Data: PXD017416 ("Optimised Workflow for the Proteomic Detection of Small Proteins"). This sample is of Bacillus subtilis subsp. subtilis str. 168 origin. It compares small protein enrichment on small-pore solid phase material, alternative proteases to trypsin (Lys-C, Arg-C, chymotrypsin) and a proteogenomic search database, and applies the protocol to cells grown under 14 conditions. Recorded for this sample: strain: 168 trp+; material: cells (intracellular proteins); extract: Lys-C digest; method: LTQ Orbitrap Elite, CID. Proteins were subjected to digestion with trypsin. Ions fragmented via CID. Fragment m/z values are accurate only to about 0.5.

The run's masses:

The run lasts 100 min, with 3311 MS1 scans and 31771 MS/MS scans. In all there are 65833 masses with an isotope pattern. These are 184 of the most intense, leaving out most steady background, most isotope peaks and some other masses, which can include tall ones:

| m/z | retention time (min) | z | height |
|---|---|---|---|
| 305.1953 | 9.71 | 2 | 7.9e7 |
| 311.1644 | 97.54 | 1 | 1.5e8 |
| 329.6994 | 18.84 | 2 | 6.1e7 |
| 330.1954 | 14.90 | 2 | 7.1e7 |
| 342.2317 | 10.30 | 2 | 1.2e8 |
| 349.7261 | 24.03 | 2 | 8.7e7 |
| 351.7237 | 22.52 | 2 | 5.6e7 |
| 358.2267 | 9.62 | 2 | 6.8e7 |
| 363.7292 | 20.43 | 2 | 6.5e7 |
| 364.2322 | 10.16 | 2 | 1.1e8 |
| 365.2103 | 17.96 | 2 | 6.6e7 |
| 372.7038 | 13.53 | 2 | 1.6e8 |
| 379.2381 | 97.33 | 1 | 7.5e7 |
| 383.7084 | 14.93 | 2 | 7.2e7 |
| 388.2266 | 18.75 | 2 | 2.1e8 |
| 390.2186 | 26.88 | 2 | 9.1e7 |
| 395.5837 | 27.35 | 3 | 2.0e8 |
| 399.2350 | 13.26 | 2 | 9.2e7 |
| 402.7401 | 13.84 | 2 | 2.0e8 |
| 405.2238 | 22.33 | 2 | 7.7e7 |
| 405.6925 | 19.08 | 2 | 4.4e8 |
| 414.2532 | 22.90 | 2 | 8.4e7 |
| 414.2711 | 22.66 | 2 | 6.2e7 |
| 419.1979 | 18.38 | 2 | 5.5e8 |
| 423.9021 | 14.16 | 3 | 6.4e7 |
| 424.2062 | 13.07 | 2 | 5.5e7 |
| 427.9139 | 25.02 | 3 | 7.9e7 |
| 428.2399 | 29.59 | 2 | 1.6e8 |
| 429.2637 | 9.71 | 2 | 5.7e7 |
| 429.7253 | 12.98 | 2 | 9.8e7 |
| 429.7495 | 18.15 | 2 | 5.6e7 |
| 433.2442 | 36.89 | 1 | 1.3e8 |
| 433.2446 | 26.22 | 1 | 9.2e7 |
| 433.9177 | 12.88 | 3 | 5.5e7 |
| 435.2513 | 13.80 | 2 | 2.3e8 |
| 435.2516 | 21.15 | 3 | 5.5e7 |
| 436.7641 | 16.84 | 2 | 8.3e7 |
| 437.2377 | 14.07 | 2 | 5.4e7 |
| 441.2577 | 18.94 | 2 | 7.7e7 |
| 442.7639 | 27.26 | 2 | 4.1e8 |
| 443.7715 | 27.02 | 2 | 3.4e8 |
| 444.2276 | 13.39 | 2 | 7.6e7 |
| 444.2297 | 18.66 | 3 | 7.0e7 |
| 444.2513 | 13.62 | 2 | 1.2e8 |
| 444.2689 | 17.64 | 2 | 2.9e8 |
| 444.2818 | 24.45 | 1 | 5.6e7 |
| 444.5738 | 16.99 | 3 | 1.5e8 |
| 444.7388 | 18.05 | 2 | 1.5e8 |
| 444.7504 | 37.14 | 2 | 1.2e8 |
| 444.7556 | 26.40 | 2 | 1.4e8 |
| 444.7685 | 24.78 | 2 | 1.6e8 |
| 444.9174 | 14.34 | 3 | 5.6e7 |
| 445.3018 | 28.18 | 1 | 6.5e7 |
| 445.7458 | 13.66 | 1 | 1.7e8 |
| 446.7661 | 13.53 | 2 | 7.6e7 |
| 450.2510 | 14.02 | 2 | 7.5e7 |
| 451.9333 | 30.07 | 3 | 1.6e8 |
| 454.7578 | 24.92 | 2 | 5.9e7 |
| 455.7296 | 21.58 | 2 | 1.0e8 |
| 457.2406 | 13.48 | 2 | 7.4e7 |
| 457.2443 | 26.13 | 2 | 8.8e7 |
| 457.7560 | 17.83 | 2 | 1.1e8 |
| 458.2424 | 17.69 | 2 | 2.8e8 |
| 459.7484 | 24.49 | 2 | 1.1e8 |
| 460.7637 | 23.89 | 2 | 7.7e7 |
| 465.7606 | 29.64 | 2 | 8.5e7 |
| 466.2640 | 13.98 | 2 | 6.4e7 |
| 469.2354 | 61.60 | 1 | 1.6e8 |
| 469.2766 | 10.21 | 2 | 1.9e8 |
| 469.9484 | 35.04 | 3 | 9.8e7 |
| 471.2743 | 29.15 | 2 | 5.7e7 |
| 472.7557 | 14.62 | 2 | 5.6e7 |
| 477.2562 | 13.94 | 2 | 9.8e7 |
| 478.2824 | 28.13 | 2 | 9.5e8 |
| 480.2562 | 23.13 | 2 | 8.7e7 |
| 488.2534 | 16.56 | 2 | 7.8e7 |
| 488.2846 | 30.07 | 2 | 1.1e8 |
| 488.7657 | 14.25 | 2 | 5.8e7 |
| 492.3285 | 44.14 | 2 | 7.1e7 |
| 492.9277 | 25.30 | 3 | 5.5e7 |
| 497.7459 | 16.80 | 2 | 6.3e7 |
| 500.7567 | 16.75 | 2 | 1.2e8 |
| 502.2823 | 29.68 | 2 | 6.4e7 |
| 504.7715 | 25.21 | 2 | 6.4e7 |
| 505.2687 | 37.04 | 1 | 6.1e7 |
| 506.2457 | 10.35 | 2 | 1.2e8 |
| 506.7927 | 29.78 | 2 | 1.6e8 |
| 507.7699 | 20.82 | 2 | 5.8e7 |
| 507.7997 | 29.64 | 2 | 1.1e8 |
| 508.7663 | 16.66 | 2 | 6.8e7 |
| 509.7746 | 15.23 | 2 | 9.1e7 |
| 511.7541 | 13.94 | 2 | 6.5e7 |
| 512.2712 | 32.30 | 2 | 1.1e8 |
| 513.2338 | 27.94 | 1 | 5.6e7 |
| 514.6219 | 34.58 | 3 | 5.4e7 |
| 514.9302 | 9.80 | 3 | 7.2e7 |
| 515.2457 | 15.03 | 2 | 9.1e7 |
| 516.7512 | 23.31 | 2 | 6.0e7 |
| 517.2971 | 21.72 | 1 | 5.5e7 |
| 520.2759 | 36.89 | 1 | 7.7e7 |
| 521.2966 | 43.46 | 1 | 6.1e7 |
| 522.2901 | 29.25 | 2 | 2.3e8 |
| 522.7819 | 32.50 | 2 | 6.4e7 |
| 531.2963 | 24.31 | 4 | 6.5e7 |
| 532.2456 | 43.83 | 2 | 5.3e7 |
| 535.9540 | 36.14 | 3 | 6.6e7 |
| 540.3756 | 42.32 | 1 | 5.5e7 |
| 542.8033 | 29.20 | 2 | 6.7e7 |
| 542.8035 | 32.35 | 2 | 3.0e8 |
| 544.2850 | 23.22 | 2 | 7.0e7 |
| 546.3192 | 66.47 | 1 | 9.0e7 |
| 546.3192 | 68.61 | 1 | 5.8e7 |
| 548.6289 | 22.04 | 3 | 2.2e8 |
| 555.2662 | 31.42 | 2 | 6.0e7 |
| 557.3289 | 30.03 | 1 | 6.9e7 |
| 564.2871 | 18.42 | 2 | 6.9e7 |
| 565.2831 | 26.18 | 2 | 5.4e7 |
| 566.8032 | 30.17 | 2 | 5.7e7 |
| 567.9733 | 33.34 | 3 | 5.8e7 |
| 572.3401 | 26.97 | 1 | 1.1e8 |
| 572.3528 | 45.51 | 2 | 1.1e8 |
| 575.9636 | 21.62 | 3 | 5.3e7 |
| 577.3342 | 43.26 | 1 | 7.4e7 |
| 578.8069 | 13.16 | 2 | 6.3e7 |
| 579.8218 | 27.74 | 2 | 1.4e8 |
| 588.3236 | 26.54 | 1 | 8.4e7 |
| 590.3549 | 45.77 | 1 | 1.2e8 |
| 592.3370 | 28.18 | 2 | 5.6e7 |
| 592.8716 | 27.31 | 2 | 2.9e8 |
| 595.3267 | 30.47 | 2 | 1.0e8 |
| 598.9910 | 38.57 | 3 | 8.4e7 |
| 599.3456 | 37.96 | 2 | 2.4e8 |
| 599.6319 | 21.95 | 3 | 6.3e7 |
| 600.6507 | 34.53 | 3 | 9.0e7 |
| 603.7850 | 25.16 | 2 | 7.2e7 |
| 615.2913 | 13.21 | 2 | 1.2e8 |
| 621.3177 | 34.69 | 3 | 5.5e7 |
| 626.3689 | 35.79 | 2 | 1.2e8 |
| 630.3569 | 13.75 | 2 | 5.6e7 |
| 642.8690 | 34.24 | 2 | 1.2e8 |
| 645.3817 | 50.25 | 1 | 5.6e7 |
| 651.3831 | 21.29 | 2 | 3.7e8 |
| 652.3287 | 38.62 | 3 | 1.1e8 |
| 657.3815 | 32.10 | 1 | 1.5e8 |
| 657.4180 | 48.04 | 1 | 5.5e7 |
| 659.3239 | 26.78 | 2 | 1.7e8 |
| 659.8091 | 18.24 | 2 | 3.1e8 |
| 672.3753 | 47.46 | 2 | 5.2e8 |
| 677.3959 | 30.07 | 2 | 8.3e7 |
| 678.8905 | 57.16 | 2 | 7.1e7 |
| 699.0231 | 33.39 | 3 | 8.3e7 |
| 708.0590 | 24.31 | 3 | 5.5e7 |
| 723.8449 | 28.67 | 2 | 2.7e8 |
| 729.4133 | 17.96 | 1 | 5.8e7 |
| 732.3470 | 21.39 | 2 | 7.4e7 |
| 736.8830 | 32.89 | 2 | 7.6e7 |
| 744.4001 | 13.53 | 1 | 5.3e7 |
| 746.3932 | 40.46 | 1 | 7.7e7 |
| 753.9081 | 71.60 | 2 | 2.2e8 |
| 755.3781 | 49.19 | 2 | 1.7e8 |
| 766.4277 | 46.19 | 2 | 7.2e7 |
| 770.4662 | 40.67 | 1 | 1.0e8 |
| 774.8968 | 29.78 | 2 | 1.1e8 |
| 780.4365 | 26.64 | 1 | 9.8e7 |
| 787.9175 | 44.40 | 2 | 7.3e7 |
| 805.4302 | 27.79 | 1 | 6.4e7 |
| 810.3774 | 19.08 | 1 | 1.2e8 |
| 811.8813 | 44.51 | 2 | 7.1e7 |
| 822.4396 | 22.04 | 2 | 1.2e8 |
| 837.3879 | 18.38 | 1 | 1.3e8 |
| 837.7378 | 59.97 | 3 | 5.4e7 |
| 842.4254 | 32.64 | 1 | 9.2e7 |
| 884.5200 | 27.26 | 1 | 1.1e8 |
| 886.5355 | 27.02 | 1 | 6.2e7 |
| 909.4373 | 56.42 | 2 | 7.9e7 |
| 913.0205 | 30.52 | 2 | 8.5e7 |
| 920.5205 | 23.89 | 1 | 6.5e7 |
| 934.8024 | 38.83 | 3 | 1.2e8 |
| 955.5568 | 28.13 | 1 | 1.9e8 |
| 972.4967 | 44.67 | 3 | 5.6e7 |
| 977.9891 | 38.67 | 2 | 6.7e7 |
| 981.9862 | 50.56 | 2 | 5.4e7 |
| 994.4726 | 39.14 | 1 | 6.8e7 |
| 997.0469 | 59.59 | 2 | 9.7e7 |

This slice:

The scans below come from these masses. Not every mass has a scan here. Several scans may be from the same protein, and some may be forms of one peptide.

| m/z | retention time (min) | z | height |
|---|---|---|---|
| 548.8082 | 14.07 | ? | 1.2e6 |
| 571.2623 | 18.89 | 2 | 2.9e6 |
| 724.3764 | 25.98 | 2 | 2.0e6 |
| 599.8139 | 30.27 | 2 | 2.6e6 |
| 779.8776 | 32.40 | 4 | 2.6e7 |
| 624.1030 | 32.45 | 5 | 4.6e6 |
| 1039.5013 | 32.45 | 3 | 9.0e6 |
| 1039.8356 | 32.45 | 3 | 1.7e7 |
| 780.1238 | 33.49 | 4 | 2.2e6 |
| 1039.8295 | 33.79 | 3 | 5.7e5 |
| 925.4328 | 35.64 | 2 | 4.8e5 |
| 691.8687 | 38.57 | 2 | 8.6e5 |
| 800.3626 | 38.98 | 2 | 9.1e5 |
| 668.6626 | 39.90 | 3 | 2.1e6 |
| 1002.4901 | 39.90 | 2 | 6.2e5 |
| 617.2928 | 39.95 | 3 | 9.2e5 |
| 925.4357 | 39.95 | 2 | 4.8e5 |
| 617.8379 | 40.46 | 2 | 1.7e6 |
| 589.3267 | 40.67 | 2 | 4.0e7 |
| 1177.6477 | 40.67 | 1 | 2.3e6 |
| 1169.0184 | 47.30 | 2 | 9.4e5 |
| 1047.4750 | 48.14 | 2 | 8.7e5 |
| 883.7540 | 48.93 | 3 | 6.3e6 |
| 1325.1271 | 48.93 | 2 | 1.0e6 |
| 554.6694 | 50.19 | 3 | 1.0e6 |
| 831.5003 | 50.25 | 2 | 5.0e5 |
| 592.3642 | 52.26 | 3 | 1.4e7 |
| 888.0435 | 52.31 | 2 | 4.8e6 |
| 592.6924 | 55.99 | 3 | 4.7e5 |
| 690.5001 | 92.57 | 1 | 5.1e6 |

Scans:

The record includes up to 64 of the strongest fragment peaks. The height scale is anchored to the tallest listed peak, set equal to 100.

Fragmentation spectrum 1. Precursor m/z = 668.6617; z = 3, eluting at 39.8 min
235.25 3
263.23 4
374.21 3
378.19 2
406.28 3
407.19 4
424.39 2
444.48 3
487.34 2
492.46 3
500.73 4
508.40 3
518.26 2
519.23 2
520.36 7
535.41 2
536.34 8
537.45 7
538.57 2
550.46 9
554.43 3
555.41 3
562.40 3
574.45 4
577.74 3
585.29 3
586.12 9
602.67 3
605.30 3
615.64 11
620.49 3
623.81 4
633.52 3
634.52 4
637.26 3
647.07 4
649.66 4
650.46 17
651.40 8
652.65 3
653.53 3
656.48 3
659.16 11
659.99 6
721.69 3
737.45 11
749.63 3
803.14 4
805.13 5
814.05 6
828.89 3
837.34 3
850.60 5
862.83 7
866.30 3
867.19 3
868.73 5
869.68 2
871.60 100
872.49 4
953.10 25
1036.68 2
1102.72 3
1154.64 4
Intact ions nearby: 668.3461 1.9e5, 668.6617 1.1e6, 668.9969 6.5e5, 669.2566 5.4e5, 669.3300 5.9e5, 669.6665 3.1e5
Best match: VYDENHPIGEIYQDIAK
ID confidence: 99%
Source protein: Iron-sulfur cluster carrier protein (salA, P50863)
Matched peaks:
ion	m/z
y5	574.45
y6	737.45
y7	850.60
y9	1036.68
y13++	749.63
y14++	814.05
y15++	871.60
y16++	953.10
b2	263.23
b3	378.19
b10	1154.64
b11++	634.52
a2	235.25

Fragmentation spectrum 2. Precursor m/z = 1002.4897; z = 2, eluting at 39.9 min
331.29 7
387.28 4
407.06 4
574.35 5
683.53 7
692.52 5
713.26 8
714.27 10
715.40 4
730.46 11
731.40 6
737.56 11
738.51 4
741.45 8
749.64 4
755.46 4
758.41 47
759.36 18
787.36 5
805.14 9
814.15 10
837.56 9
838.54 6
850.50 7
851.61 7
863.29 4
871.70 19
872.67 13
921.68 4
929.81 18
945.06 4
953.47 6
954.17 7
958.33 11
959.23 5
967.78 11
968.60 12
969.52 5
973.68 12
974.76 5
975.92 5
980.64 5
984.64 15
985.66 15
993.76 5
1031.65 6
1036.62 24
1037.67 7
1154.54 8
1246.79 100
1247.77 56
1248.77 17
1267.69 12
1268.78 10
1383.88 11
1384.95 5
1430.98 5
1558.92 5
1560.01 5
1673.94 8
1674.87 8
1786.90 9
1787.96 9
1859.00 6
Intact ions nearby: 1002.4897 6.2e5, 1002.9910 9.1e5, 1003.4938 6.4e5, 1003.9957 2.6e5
The same neutral mass as scan 1, in a different charge state and at about the same time. Shared peaks include that scan's b10, y5, y6, y7, y9, y13++, y14++ and y15++.
Best match: VYDENHPIGEIYQDIAK
ID confidence: 99%
Source protein: Iron-sulfur cluster carrier protein (salA, P50863)
Matched peaks:
ion	m/z
y3	331.29
y5	574.35
y6	737.56
y7	850.50
y9	1036.62
y11	1246.79
y12	1383.88
y12++	692.52
y13++	749.64
y14++	814.15
y15++	871.70
b6	758.41
b8	968.60
b10	1154.54
b11	1267.69
b13	1558.92
b14	1673.94
b15	1786.90
b16++	929.81
y12-H2O++	683.53
y14-H2O++	805.14
b6-NH3	741.45
a6	730.46
b14++ or b7-H2O	837.56
parent-H2O++	993.76
y6 M+1	738.51
b6 M+1	759.36
b8 M+1	969.52
y9 M+1	1037.67
y11 M+1	1247.77
b11 M+1	1268.78
y12 M+1	1384.95
b13 M+1	1560.01
b14 M+1	1674.87
b15 M+1	1787.96

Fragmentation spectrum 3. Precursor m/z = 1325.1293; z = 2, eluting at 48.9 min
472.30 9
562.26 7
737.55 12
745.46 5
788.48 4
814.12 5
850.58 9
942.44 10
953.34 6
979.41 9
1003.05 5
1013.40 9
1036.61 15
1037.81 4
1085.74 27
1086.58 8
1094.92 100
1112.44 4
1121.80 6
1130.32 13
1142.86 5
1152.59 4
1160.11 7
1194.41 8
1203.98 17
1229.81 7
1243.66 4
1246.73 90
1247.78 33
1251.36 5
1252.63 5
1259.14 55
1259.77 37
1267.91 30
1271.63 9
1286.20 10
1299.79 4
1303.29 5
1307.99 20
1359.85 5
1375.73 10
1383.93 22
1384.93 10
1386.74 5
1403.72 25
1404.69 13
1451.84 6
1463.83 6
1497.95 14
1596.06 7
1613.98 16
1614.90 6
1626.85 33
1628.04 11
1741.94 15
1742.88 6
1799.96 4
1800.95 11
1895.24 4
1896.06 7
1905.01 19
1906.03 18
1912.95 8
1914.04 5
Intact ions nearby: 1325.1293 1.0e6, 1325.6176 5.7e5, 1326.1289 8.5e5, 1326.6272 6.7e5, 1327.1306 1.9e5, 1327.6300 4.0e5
Relative to scan 2, the neutral mass is about 645.28 Da heavier. Recurring here: scan 2's y6, y7, y9, y11, y12 and y14++. Shifted by that mass: scan 2's b6 to 1403.72 (b12 here), b8 to 1613.98 (b14 here), b10 to 1799.96 (b16 here), b11 to 1912.95 (b17 here).
Best match: DQFAPSVYDENHPIGEIYQDIAK
ID confidence: 99%
Source protein: Iron-sulfur cluster carrier protein (salA, P50863)
Matched peaks:
ion	m/z
y6	737.55
y7	850.58
y8	979.41
y9	1036.61
y11	1246.73
y12	1383.93
y13	1497.95
y14	1626.85
y14++	814.12
y15	1741.94
y16	1905.01
y16++	953.34
y19++	1094.92
y20++	1130.32
y21++	1203.98
y22++	1267.91
b7	745.46
b10	1152.59
b12	1403.72
b14	1613.98
b16	1799.96
b17	1912.95
b20++	1160.11
y11-NH3	1229.81
y19-H2O++	1085.74
b12-NH3	1386.74
b17-NH3	1896.06
a12	1375.73
y11 M+1	1247.78
y12 M+1	1384.93
b12 M+1	1404.69
b14 M+1	1614.90
y14 M+1	1628.04
y15 M+1	1742.88
y16 M+1	1906.03
b17 M+1	1914.04

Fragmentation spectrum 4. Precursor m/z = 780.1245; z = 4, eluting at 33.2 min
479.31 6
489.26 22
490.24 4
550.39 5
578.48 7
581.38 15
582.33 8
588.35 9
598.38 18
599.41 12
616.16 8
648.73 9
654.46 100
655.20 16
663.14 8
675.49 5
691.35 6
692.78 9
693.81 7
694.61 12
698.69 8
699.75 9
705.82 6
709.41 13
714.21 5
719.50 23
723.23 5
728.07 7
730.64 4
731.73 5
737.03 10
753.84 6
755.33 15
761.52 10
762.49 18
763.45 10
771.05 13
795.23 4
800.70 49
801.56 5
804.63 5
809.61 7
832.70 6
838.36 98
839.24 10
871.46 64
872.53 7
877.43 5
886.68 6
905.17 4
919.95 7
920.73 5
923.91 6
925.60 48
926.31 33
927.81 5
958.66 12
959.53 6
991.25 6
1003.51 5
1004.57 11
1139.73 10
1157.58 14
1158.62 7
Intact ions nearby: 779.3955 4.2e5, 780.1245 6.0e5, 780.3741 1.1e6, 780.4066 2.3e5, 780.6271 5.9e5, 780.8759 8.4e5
Best match: EDVYVLAHDDDRTERLADNTNAN(deam)TIGAK
ID confidence: 50%
Other possibilities: EDVYVLAHDDDRTERLADN(deam)TNANTIGAK 15%; EDVYVLAHDDDRTERLADNTN(deam)ANTIGAK 10%; EDVYVLAHDDDR(cit)TERLADNTNANTIGAK 5%; anything else 20%
The doubt is over which residue is modified.
Source protein: General stress protein 17M (yflT, P80241), if the peptide is right
Matched peaks under the best match:
ion	m/z
y7	675.49
y10	1004.57
y14++	730.64
y17+++	616.16
y18+++	654.46
y19+++	692.78
y22+++	800.70
y23+++	838.36
y24+++	871.46
y25+++	925.60
y26+++	958.66
b6	719.50
b10	1157.58
b5-H2O	588.35
a7	762.49
y5 or b4-H2O	489.26
b10 M+1	1158.62

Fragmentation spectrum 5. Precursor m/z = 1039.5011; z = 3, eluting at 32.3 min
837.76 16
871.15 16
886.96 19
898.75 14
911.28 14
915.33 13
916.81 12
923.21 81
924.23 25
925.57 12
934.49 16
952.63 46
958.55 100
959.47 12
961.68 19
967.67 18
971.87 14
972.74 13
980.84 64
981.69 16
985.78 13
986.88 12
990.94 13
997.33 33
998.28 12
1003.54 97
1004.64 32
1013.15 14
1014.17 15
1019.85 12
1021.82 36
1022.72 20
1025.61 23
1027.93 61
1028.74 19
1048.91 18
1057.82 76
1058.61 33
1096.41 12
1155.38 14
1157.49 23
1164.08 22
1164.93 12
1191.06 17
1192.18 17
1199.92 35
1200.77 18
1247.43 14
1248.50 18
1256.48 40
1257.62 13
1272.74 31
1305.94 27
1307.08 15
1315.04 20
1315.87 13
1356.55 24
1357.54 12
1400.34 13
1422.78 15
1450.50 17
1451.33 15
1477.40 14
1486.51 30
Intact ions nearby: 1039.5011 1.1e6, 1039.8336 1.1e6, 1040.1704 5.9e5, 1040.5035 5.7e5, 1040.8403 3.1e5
Best match: EDVYVLAHDDDRTERLADNTNANTIGAK
ID confidence: 90%
Source protein: General stress protein 17M (yflT, P80241)
Matched peaks:
ion	m/z
y10	1003.54
y17++	923.21
y18++	980.84
y21++	1164.08
y22++	1199.92
y23++	1256.48
y26+++	958.55
b10	1157.49
b11	1272.74
b18++	1057.82
b26++	1450.50
y24++ or b23-H2O++	1305.94
y10 M+1	1004.64

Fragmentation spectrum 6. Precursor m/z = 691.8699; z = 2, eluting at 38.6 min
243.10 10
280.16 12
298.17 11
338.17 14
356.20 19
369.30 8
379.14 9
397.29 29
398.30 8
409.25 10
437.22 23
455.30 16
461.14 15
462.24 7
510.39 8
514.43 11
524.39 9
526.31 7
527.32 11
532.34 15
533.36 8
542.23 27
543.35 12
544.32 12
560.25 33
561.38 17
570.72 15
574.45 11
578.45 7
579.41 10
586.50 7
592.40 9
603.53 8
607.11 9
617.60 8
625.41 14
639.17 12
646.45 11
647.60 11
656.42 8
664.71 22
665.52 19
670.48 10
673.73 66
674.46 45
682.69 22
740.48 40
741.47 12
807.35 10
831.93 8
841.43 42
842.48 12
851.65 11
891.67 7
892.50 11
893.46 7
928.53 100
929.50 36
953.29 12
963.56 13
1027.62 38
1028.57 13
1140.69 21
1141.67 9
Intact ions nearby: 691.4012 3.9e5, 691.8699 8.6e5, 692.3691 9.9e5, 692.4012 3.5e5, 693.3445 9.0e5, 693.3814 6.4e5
Best match: EIIVSTPHPTAAF
ID confidence: 99%
Source protein: Iron-sulfur cluster carrier protein (salA, P50863)
Matched peaks:
ion	m/z
y4	409.25
y8	841.43
y9	928.53
y10	1027.62
y11	1140.69
b2	243.10
b3	356.20
b4	455.30
b5	542.23
b3-H2O	338.17
b5-H2O	524.39
y10++ or a5	514.43
b6-H2O or y6-H2O	625.41
y7 or b7	740.48
b5 M+1	543.35
y8 M+1	842.48
y9 M+1	929.50
y10 M+1	1028.57
y11 M+1	1141.67

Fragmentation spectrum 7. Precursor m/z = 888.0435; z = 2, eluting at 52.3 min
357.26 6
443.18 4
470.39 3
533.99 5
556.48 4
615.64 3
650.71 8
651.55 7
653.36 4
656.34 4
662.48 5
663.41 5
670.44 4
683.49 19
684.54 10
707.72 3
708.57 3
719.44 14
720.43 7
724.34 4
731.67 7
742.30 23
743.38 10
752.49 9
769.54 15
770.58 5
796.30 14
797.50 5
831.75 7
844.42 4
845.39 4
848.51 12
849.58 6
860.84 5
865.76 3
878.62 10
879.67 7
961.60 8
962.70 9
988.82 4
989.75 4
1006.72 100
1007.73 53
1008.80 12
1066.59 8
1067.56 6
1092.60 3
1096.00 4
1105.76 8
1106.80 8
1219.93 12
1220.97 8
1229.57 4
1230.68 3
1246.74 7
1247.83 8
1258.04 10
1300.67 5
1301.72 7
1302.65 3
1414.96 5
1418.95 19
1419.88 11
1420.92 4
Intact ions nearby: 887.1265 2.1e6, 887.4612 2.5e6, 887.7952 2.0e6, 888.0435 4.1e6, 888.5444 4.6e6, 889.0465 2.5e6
Best match: LAEELNVPLLGRIPLK
ID confidence: 99%
Source protein: Iron-sulfur cluster carrier protein (salA, P50863)
Matched peaks:
ion	m/z
y3	357.26
y4	470.39
y6	683.49
y9	1006.72
y10	1105.76
y11	1219.93
y13++	731.67
y15++	831.75
b4	443.18
b5	556.48
b6	670.44
b7	769.54
b10	1092.60
b13	1418.95
y9-NH3	989.75
b6-NH3	653.36
b7-NH3	752.49
b8-H2O	848.51
b9-H2O	961.60
b9-NH3	962.70
y14++ or y7	796.30
y6 M+1	684.54
b7 M+1	770.58
y9 M+1	1007.73
y11 M+1	1220.97
b13 M+1	1419.88

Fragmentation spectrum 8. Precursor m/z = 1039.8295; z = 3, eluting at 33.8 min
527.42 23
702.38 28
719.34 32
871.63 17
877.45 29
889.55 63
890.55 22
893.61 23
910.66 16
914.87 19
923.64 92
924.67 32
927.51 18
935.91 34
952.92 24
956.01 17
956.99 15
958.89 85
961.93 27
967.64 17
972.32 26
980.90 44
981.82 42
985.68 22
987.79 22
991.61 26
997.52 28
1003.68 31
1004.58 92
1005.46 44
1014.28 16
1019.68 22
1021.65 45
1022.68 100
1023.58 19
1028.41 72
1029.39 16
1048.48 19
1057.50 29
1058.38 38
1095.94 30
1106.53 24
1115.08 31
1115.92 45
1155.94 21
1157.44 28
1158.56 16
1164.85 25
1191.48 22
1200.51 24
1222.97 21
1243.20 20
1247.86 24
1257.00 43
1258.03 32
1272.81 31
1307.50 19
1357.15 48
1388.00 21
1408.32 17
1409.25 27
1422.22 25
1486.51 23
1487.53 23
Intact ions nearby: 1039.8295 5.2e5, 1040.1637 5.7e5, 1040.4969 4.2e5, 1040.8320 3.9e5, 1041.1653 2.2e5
Best match: EDVYVLAHDDDRTERLADN(deam)TNANTIGAK
ID confidence: 35%
Other possibilities: anything else 65%
Source protein: General stress protein 17M (yflT, P80241), if the peptide is right
Matched peaks:
ion	m/z
y9	889.55
y10	1004.58
y17++	923.64
y18++	980.90
y20++	1095.94
y21++	1164.85
y22++	1200.51
y23++	1257.00
y25++	1388.00
y26+++	958.89
b6	719.34
b8	927.51
b10	1157.44
b11	1272.81
b18++	1057.50
b19++	1115.08
b21++	1222.97
b23+++	877.45
b25++	1422.22
b26+++	967.64
y9 M+1	890.55
y10 M+1	1005.46
b10 M+1	1158.56

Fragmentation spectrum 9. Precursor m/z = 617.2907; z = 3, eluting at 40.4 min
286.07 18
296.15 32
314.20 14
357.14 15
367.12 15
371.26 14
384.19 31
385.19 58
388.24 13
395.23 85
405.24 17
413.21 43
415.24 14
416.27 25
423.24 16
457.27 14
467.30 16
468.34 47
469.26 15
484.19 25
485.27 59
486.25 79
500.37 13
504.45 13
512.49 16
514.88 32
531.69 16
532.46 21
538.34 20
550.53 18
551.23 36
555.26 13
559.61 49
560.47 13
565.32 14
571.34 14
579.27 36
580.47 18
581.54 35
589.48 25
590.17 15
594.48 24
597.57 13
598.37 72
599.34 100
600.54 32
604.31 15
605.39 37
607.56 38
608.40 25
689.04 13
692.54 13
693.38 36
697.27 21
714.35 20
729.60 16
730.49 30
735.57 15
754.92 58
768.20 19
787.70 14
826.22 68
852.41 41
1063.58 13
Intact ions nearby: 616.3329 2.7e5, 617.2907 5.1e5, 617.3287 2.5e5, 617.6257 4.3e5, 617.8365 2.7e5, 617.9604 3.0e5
Best match: IHEIGFSEDEAAQFEK
ID confidence: 99%
Source protein: General stress protein 17M (yflT, P80241)
Matched peaks:
ion	m/z
y3	423.24
y4	551.23
y6	693.38
b6	697.27
b8++	457.27
b9++	514.88
b10++	579.27
b13++	714.35
b15++	852.41
y3-H2O	405.24
y5-H2O	604.31

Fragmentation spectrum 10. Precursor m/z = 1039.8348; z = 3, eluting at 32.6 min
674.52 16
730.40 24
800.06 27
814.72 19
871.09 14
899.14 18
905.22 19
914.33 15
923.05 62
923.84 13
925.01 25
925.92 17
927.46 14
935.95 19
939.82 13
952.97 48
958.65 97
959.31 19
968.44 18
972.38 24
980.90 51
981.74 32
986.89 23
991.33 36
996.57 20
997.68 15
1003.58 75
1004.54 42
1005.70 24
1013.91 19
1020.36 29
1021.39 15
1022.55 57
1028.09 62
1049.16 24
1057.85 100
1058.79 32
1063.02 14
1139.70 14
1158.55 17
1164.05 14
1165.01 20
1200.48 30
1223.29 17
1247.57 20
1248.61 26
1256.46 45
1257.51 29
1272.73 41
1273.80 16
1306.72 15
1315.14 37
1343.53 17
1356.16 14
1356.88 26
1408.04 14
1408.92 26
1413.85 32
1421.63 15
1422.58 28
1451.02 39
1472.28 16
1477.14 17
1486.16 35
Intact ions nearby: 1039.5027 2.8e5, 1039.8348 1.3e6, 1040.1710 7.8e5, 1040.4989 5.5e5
Best match: EDVYVLAHDDDRTERLADNTNANTIGAK at M+1
ID confidence: 35%
Other possibilities: anything else 65%
Source protein: General stress protein 17M (yflT, P80241), if the peptide is right
Matched peaks:
ion	m/z
y7	674.52
y10	1003.58
y17++	923.05
y18++	980.90
y21++	1164.05
y23++	1256.46
b8	927.46
b11	1272.73
b18++	1057.85
b20++	1165.01
b25++	1421.63
b27++	1486.16
y10 M+1	1004.54
b11 M+1	1273.80

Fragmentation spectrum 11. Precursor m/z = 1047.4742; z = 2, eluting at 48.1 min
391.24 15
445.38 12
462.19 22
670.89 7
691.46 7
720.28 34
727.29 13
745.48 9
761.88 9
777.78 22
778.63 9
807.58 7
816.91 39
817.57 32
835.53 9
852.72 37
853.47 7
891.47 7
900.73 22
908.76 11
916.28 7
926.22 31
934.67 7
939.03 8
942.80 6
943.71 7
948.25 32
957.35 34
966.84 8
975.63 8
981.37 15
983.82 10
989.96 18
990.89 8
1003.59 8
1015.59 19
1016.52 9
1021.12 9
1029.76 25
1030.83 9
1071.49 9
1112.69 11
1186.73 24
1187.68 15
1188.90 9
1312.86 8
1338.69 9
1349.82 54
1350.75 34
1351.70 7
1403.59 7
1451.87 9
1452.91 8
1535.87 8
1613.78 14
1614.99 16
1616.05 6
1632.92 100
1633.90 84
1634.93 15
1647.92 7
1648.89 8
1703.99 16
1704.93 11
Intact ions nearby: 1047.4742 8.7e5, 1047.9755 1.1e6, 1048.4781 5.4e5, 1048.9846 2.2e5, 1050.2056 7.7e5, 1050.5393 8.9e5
Compared with scan 3, the neutral mass is about 555.31 Da lighter. Recurring here: scan 3's b7, b12 and b14. Moved by the same mass: that scan's y11 to 691.46 (y6 here), y13 to 942.80 (y8 here), y14 to 1071.49 (y9 here), y15 to 1186.73 (y10 here), y16 to 1349.82 (y11 here).
Best match: DQFAPSVYDENHPIGEIY
ID confidence: 99%
Source protein: Iron-sulfur cluster carrier protein (salA, P50863)
Matched peaks:
ion	m/z
y6	691.46
y8	942.80
y9	1071.49
y10	1186.73
y11	1349.82
y13	1535.87
y14	1632.92
y14++	816.91
y15	1703.99
y15++	852.72
y16++	926.22
y17++	989.96
b3	391.24
b4	462.19
b7	745.48
b8	908.76
b12	1403.59
b14	1613.78
b14++	807.58
b16++	900.73
b17++	957.35
b4-NH3	445.38
b7-H2O	727.29
b8-NH3	891.47
y10 M+1	1187.68
y11 M+1	1350.75
y14 M+1	1633.90
y15 M+1	1704.93

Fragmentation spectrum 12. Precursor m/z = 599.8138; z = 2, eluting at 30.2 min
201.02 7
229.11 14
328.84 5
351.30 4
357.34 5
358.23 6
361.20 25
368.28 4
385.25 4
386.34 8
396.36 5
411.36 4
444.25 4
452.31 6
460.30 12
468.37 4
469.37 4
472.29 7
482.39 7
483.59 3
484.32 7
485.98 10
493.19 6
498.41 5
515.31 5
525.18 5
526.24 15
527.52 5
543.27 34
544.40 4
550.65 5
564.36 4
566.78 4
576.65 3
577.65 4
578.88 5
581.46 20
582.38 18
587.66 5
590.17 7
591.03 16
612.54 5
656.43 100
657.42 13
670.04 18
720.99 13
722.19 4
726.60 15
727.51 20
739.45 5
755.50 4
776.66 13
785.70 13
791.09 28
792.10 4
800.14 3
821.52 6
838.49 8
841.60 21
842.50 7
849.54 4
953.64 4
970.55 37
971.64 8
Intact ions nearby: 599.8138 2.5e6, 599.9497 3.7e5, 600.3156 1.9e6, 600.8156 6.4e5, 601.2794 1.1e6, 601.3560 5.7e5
Best match: VEENAPVVWR
ID confidence: 99%
Source protein: Iron-sulfur cluster carrier protein (salA, P50863)
Matched peaks:
ion	m/z
y2	361.20
y3	460.30
y5	656.43
y6	727.51
y7	841.60
y8	970.55
y8++	485.98
b2	229.11
b3	358.23
b4	472.29
b5	543.27
b7	739.45
b8	838.49
b5-H2O	525.18
b5-NH3	526.24
b8-NH3	821.52
a4	444.25
a5	515.31
parent-H2O++	591.03
b5 M+1	544.40
y5 M+1	657.42
y7 M+1	842.50
y8 M+1	971.64

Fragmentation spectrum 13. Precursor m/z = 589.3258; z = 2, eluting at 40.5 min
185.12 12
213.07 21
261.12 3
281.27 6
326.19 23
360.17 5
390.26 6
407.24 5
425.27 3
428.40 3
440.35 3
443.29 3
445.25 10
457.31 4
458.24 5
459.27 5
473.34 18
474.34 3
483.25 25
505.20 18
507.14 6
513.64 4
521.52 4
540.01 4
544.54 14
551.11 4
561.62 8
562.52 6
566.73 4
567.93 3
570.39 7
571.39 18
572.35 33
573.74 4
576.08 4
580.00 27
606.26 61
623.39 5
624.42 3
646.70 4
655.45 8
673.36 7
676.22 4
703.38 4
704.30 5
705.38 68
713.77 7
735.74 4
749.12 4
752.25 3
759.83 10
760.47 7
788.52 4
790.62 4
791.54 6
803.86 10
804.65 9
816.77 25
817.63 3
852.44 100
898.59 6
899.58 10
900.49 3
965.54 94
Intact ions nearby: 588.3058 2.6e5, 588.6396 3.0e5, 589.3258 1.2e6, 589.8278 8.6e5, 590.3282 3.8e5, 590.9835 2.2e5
Best match: VLLFVTDNEK
ID confidence: 98%
Source protein: General stress protein 17M (yflT, P80241)
Matched peaks:
ion	m/z
y3	390.26
y4	505.20
y5	606.26
y6	705.38
y7	852.44
y8	965.54
y8++	483.25
b2	213.07
b3	326.19
b4	473.34
b5	572.35
b6	673.36
b7	788.52
b6-H2O	655.45
a2	185.12
a4	445.25
a7	760.47
b4 M+1	474.34

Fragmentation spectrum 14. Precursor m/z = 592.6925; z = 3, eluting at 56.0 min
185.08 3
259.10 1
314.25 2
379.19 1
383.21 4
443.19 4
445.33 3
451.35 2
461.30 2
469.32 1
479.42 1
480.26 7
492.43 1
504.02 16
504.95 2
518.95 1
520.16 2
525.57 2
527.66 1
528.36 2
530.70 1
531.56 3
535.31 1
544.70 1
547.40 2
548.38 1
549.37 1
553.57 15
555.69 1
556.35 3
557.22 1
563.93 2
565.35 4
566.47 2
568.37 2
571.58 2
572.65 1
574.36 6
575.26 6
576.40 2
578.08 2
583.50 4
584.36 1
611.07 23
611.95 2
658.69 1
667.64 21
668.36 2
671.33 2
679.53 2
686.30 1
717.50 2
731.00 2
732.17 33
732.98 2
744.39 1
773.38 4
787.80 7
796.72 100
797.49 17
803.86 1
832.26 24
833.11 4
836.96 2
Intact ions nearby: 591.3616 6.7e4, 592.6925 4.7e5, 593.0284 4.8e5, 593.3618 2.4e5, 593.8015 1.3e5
Compared with scan 7, the neutral mass is about 0.98 Da heavier. Shared peaks include scan 7's b4, b5 and y13++.
Best match: LAEELN(deam)VPLLGRIPLK
ID confidence: 70%
Other possibilities: anything else 30%
Source protein: Iron-sulfur cluster carrier protein (salA, P50863), if the peptide is right
Matched peaks:
ion	m/z
y9++	504.02
y10++	553.57
y11++	611.07
y12++	667.64
y13++	732.17
y15++	832.26
b2	185.08
b3	314.25
b4	443.19
b5	556.35
b10++	547.40
y7 or y14++	796.72
b5 M+1	557.22

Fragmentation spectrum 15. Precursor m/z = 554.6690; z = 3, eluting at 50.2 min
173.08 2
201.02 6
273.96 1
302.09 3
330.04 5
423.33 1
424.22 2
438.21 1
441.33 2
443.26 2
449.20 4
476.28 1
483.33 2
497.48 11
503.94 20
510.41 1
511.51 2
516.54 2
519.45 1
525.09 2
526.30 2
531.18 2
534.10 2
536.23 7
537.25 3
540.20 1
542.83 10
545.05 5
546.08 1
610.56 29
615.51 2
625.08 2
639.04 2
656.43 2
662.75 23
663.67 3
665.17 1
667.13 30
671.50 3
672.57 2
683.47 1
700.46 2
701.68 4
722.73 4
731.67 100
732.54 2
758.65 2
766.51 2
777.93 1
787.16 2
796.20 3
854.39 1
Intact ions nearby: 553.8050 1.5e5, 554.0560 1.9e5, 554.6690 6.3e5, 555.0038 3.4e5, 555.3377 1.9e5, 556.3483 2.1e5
Against scan 7, the neutral mass is about 113.09 Da lighter. The peaks in common include that scan's y13++. Moved by the same mass: that scan's b4 to 330.04 (b3 here), b5 to 443.26 (b4 here).
Best match: AEELNVPLLGRIPLK
ID confidence: 99%
Source protein: Iron-sulfur cluster carrier protein (salA, P50863)
Matched peaks:
ion	m/z
y9++	503.94
y11++	610.56
y12++	667.13
y13++	731.67
b2	201.02
b3	330.04
b4	443.26
b14++	758.65
a2	173.08
a3	302.09

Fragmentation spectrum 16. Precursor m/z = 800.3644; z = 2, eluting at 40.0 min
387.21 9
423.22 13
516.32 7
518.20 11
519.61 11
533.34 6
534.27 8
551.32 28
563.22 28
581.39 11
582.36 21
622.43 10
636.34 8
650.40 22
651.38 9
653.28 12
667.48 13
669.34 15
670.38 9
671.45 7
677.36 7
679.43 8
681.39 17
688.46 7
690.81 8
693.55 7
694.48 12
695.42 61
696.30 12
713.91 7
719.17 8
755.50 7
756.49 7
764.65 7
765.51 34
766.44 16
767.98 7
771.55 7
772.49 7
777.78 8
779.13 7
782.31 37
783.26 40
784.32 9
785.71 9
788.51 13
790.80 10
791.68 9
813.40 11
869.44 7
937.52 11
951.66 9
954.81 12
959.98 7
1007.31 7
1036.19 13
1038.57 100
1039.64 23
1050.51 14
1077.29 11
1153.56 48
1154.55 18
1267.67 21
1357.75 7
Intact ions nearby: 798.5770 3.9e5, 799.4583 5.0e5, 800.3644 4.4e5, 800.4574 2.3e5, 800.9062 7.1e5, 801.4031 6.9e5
Compared with scan 9, the neutral mass is about 250.14 Da lighter. Shared peaks include scan 9's y3, y4 and y6.
Best match: EIGFSEDEAAQFEK
ID confidence: 99%
Source protein: General stress protein 17M (yflT, P80241)
Matched peaks:
ion	m/z
y3	423.22
y4	551.32
y5	622.43
y6	693.55
y8	937.52
y10	1153.56
y12	1357.75
y12++	679.43
y4-H2O	533.34
b5-H2O	516.32
y10 M+1	1154.55

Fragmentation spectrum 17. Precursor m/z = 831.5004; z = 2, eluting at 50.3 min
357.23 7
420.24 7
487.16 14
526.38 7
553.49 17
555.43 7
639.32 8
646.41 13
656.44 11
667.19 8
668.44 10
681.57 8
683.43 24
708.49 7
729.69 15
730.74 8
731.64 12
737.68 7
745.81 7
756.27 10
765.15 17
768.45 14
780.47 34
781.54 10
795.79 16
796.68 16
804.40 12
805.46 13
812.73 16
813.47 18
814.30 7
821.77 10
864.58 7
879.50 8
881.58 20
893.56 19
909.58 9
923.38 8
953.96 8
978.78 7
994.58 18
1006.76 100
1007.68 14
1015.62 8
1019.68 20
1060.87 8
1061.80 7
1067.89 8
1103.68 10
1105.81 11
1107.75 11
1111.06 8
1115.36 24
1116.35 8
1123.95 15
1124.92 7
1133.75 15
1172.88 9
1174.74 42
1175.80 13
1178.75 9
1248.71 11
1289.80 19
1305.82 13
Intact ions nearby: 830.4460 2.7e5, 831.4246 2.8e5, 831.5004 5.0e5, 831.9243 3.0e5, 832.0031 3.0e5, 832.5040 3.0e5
Compared with scan 7, this peptide measures about 113.09 Da lighter. Recurring here: scan 7's y3, y6, y9, y10 and y13++. Moved by the same mass: that scan's b7 to 656.44 (b6 here), b13 to 1305.82 (b12 here).
Best match: AEELNVPLLGRIPLK
ID confidence: 99%
Source protein: Iron-sulfur cluster carrier protein (salA, P50863)
Matched peaks:
ion	m/z
y3	357.23
y6	683.43
y7	796.68
y8	909.58
y9	1006.76
y10	1105.81
y10++	553.49
y12++	667.19
y13++	731.64
b6	656.44
b12	1305.82
b6-NH3	639.32
b10-NH3	1019.68
b11-H2O	1174.74
y9 M+1	1007.68
b11-H2O M+1	1175.80

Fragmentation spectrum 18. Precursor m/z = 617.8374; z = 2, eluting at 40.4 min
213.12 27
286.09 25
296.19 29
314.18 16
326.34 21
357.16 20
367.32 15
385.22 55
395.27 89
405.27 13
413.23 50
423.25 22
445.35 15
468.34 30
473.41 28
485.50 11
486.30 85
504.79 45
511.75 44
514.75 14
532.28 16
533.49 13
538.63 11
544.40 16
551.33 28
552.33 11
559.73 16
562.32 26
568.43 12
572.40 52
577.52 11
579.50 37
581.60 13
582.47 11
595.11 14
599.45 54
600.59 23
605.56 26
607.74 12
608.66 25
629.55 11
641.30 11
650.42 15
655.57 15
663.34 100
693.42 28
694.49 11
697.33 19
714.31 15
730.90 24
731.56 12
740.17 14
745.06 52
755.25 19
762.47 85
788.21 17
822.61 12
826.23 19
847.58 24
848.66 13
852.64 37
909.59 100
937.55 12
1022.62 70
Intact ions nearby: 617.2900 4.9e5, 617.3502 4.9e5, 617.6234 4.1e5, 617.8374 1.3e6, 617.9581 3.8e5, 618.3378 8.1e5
Best match: VLLFVTDNE(cam)K
ID confidence: 50%
Other possibilities: VLLFVTD(cam)NEK 20%; anything else 30%
The doubt is over which residue is modified.
Source protein: General stress protein 17M (yflT, P80241), if the peptide is right
Matched peaks under the best match:
ion	m/z
y4	562.32
y5	663.34
y6	762.47
y7	909.59
y8	1022.62
y8++	511.75
y9++	568.43
b2	213.12
b3	326.34
b4	473.41
b5	572.40
b6-H2O	655.57
a4	445.35

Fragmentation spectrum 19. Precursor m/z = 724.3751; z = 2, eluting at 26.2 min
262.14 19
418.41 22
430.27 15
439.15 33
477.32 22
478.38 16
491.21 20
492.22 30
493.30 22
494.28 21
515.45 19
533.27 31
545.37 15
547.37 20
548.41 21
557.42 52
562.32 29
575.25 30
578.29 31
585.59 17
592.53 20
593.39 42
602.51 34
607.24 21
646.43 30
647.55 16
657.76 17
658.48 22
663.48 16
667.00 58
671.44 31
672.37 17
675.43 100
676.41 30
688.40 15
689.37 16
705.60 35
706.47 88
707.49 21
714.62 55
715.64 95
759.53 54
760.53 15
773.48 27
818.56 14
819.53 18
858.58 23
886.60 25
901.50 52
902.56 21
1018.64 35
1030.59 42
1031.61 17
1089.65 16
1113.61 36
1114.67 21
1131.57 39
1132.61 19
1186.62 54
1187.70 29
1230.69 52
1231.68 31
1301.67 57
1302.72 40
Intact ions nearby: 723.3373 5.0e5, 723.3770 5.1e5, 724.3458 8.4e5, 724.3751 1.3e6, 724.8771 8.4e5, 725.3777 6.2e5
Best match: RFEELPEETVAK
ID confidence: 99%
Source protein: Iron-sulfur cluster carrier protein (salA, P50863)
Matched peaks:
ion	m/z
y4	418.41
y5	547.37
y6	676.41
y7	773.48
y8	886.60
y11++	646.43
b4	562.32
b5	675.43
b7	901.50
b8	1030.59
b9	1131.57
b10	1230.69
b11	1301.67
b4-NH3	545.37
b9-H2O	1113.61
b5-NH3 or y6-H2O	658.48
parent-H2O++	715.64
b7 M+1	902.56
b8 M+1	1031.61
b9-H2O M+1	1114.67
b9 M+1	1132.61
b10 M+1	1231.68
b11 M+1	1302.72

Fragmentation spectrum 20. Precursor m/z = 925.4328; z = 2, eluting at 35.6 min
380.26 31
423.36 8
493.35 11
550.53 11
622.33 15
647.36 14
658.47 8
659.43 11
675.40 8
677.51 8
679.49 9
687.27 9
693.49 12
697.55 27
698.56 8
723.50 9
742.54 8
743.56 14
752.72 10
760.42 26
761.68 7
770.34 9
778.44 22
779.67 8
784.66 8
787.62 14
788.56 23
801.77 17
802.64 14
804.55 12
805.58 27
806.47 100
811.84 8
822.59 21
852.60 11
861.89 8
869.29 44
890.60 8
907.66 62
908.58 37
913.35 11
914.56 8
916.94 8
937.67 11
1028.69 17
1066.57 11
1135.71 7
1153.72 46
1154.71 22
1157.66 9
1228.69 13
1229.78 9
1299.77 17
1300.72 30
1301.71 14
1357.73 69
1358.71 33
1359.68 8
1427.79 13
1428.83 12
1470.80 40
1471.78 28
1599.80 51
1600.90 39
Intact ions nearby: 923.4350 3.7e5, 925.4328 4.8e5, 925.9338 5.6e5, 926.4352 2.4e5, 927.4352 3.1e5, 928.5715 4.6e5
The same neutral mass as scan 9, at another charge, but 5 min earlier. Recurring here: scan 9's b6, b15++, y3 and y6.
Best match: IHEIGFSEDEAAQFEK
ID confidence: 99%
Source protein: General stress protein 17M (yflT, P80241)
Matched peaks:
ion	m/z
y3	423.36
y5	622.33
y6	693.49
y7	822.59
y8	937.67
y9	1066.57
y10	1153.72
y11	1300.72
y12	1357.73
y13	1470.80
y14	1599.80
y15++	869.29
b3	380.26
b4	493.35
b5	550.53
b6	697.55
b7	784.66
b9	1028.69
b10	1157.66
b11	1228.69
b12	1299.77
b13	1427.79
b15++	852.60
y6-H2O	675.40
y7-H2O	804.55
y7-NH3	805.58
y10-H2O	1135.71
b6-H2O	679.49
b6 M+1	698.56
y10 M+1	1154.71
b11 M+1	1229.78
y11 M+1	1301.71
y12 M+1	1358.71
b13 M+1	1428.83
y13 M+1	1471.78
y14 M+1	1600.90

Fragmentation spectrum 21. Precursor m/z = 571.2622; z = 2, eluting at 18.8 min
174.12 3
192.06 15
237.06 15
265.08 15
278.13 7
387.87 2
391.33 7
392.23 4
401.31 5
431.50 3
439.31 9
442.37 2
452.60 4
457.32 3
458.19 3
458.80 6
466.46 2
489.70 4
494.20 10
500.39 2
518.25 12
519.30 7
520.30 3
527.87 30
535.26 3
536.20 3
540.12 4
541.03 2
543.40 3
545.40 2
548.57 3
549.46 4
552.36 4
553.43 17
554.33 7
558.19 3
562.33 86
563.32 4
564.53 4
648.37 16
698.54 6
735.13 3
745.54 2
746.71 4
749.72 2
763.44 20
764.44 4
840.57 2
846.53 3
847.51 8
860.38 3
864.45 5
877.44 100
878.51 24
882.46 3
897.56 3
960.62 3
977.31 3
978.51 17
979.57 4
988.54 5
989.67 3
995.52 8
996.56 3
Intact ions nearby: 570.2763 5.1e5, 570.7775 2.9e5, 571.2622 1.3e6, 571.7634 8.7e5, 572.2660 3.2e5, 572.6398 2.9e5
Best match: YTNDEQLMK
ID confidence: 99%
Source protein: General stress protein 17M (yflT, P80241)
Matched peaks:
ion	m/z
y2	278.13
y3	391.33
y5	648.37
y6	763.44
y7	877.44
y7++	439.31
y8	978.51
b2	265.08
b4	494.20
b7	864.45
b8	995.52
y7-NH3	860.38
a2	237.06
parent-H2O++	562.33
y6 M+1	764.44
y7 M+1	878.51
y8 M+1	979.57
b8 M+1	996.56

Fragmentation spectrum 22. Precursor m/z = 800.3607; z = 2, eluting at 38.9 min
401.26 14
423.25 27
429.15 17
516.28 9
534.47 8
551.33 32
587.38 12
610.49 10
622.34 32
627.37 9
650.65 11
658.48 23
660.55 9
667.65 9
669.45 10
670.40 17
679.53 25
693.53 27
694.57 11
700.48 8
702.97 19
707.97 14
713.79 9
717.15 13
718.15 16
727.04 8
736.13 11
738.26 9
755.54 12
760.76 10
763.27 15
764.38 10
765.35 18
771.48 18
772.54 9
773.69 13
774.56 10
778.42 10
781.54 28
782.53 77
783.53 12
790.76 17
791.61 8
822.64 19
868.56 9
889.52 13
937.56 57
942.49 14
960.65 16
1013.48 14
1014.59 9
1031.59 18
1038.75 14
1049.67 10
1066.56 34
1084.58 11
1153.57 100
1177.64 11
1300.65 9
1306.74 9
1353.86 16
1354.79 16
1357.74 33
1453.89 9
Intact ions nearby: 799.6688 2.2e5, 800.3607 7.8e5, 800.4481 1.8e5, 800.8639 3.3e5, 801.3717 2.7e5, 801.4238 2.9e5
The same precursor as scan 16. Recurring here: that scan's y3, y4, y5, y6, y8, y10, y12 and y12++.
Best match: EIGFSEDEAAQFEK
ID confidence: 99%
Source protein: General stress protein 17M (yflT, P80241)
Matched peaks:
ion	m/z
y3	423.25
y4	551.33
y5	622.34
y6	693.53
y7	822.64
y8	937.56
y9	1066.56
y10	1153.57
y11	1300.65
y12	1357.74
y12++	679.53
y13++	736.13
b5	534.47
b7	778.42
b10	1049.67
b11	1177.64
b4-H2O	429.15
b5-H2O	516.28
b8-H2O	889.52
b10-H2O	1031.59
b12-H2O	1306.74
y6 M+1	694.57

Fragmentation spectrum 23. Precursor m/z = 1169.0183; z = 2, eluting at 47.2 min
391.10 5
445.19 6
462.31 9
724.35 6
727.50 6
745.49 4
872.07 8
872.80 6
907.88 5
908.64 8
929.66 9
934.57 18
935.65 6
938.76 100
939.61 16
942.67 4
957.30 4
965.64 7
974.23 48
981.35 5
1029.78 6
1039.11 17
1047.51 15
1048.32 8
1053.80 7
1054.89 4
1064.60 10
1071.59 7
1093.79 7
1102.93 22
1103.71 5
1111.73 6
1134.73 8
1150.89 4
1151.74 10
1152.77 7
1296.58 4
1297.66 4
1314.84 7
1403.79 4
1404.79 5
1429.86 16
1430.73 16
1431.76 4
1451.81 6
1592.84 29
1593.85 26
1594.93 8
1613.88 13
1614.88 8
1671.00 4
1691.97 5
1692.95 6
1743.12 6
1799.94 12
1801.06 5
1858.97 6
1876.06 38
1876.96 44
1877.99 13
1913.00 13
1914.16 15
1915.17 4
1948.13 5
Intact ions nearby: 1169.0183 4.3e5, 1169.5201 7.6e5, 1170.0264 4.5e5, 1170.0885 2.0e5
Against scan 11, the neutral mass is about 243.09 Da heavier. Shared peaks include that scan's b4, b7, b8, b12 and b14. Moved by the same mass: that scan's y6 to 934.57 (y8 here), y9 to 1314.84 (y11 here), y10 to 1429.86 (y12 here), y11 to 1592.84 (y13 here), y14 to 1876.06 (y16 here).
Best match: DQFAPSVYDENHPIGEIYQD
ID confidence: 99%
Source protein: Iron-sulfur cluster carrier protein (salA, P50863)
Matched peaks:
ion	m/z
y6	724.35
y8	934.57
y9	1071.59
y11	1314.84
y12	1429.86
y13	1592.84
y14	1691.97
y16	1876.06
y16++	938.76
y17++	974.23
y18++	1047.51
y19++	1111.73
b4	462.31
b7	745.49
b8	908.64
b12	1403.79
b14	1613.88
b15	1671.00
b16	1799.94
b17	1913.00
y16-NH3	1858.97
y16-H2O++	929.66
b4-NH3	445.19
b7-H2O	727.50
b10-H2O	1134.73
b19++ or y19-H2O++	1102.93
y8 M+1	935.65
y12 M+1	1430.73
y13 M+1	1593.85
b14 M+1	1614.88
y14 M+1	1692.95
b16 M+1	1801.06
y16 M+1	1876.96
b17 M+1	1914.16

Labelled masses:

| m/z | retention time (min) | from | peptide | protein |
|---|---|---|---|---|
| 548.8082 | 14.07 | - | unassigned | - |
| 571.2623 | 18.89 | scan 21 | YTNDEQLMK | yflT |
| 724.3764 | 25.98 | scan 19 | RFEELPEETVAK | salA |
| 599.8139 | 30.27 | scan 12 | VEENAPVVWR | salA |
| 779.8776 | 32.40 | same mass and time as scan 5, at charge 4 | EDVYVLAHDDDRTERLADNTNANTIGAK | yflT |
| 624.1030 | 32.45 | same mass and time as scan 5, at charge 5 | EDVYVLAHDDDRTERLADNTNANTIGAK | yflT |
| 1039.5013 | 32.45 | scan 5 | EDVYVLAHDDDRTERLADNTNANTIGAK | yflT |
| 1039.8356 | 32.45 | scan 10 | EDVYVLAHDDDRTERLADNTNANTIGAK at M+1 (only a guess) | yflT, if the peptide is right |
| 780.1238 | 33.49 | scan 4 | EDVYVLAHDDDRTERLADNTNAN(deam)TIGAK (only a guess) | yflT, if the peptide is right |
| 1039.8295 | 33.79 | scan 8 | EDVYVLAHDDDRTERLADN(deam)TNANTIGAK (only a guess) | yflT, if the peptide is right |
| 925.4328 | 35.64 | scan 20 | IHEIGFSEDEAAQFEK | yflT |
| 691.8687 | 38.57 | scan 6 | EIIVSTPHPTAAF | salA |
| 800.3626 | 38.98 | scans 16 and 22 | EIGFSEDEAAQFEK | yflT |
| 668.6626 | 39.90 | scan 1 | VYDENHPIGEIYQDIAK | salA |
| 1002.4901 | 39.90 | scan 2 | VYDENHPIGEIYQDIAK | salA |
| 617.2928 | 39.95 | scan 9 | IHEIGFSEDEAAQFEK | yflT |
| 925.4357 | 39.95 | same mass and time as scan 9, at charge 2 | IHEIGFSEDEAAQFEK | yflT |
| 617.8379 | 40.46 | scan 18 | VLLFVTDNE(cam)K (only a guess) | yflT, if the peptide is right |
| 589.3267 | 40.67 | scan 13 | VLLFVTDNEK | yflT |
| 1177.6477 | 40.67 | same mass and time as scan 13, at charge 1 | VLLFVTDNEK | yflT |
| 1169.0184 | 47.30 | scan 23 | DQFAPSVYDENHPIGEIYQD | salA |
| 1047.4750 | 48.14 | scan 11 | DQFAPSVYDENHPIGEIY | salA |
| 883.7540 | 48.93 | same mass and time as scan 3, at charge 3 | DQFAPSVYDENHPIGEIYQDIAK | salA |
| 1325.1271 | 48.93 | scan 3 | DQFAPSVYDENHPIGEIYQDIAK | salA |
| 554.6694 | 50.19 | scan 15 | AEELNVPLLGRIPLK | salA |
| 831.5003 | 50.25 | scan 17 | AEELNVPLLGRIPLK | salA |
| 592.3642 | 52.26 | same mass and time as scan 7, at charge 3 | LAEELNVPLLGRIPLK | salA |
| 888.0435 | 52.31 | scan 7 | LAEELNVPLLGRIPLK | salA |
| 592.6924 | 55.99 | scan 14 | LAEELN(deam)VPLLGRIPLK (uncertain) | salA, if the peptide is right |
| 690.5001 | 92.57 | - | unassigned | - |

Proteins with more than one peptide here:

- Scans 1, 2, 3, 6, 7, 11, 12, 15, 17, 19 and 23: 9 peptides of Iron-sulfur cluster carrier protein (salA, P50863). These scans cover residues 77-88, 184-193, 240-252, 298-313 and 320-342 of its 352 residues. Scan 14 may belong here too.
- Scans 5, 9, 13, 16, 20, 21 and 22: 5 peptides of General stress protein 17M (yflT, P80241). These scans cover residues 8-16, 29-56, 79-94 and 101-110 of its 115 residues. Scans 4, 8, 10 and 18 may belong here too.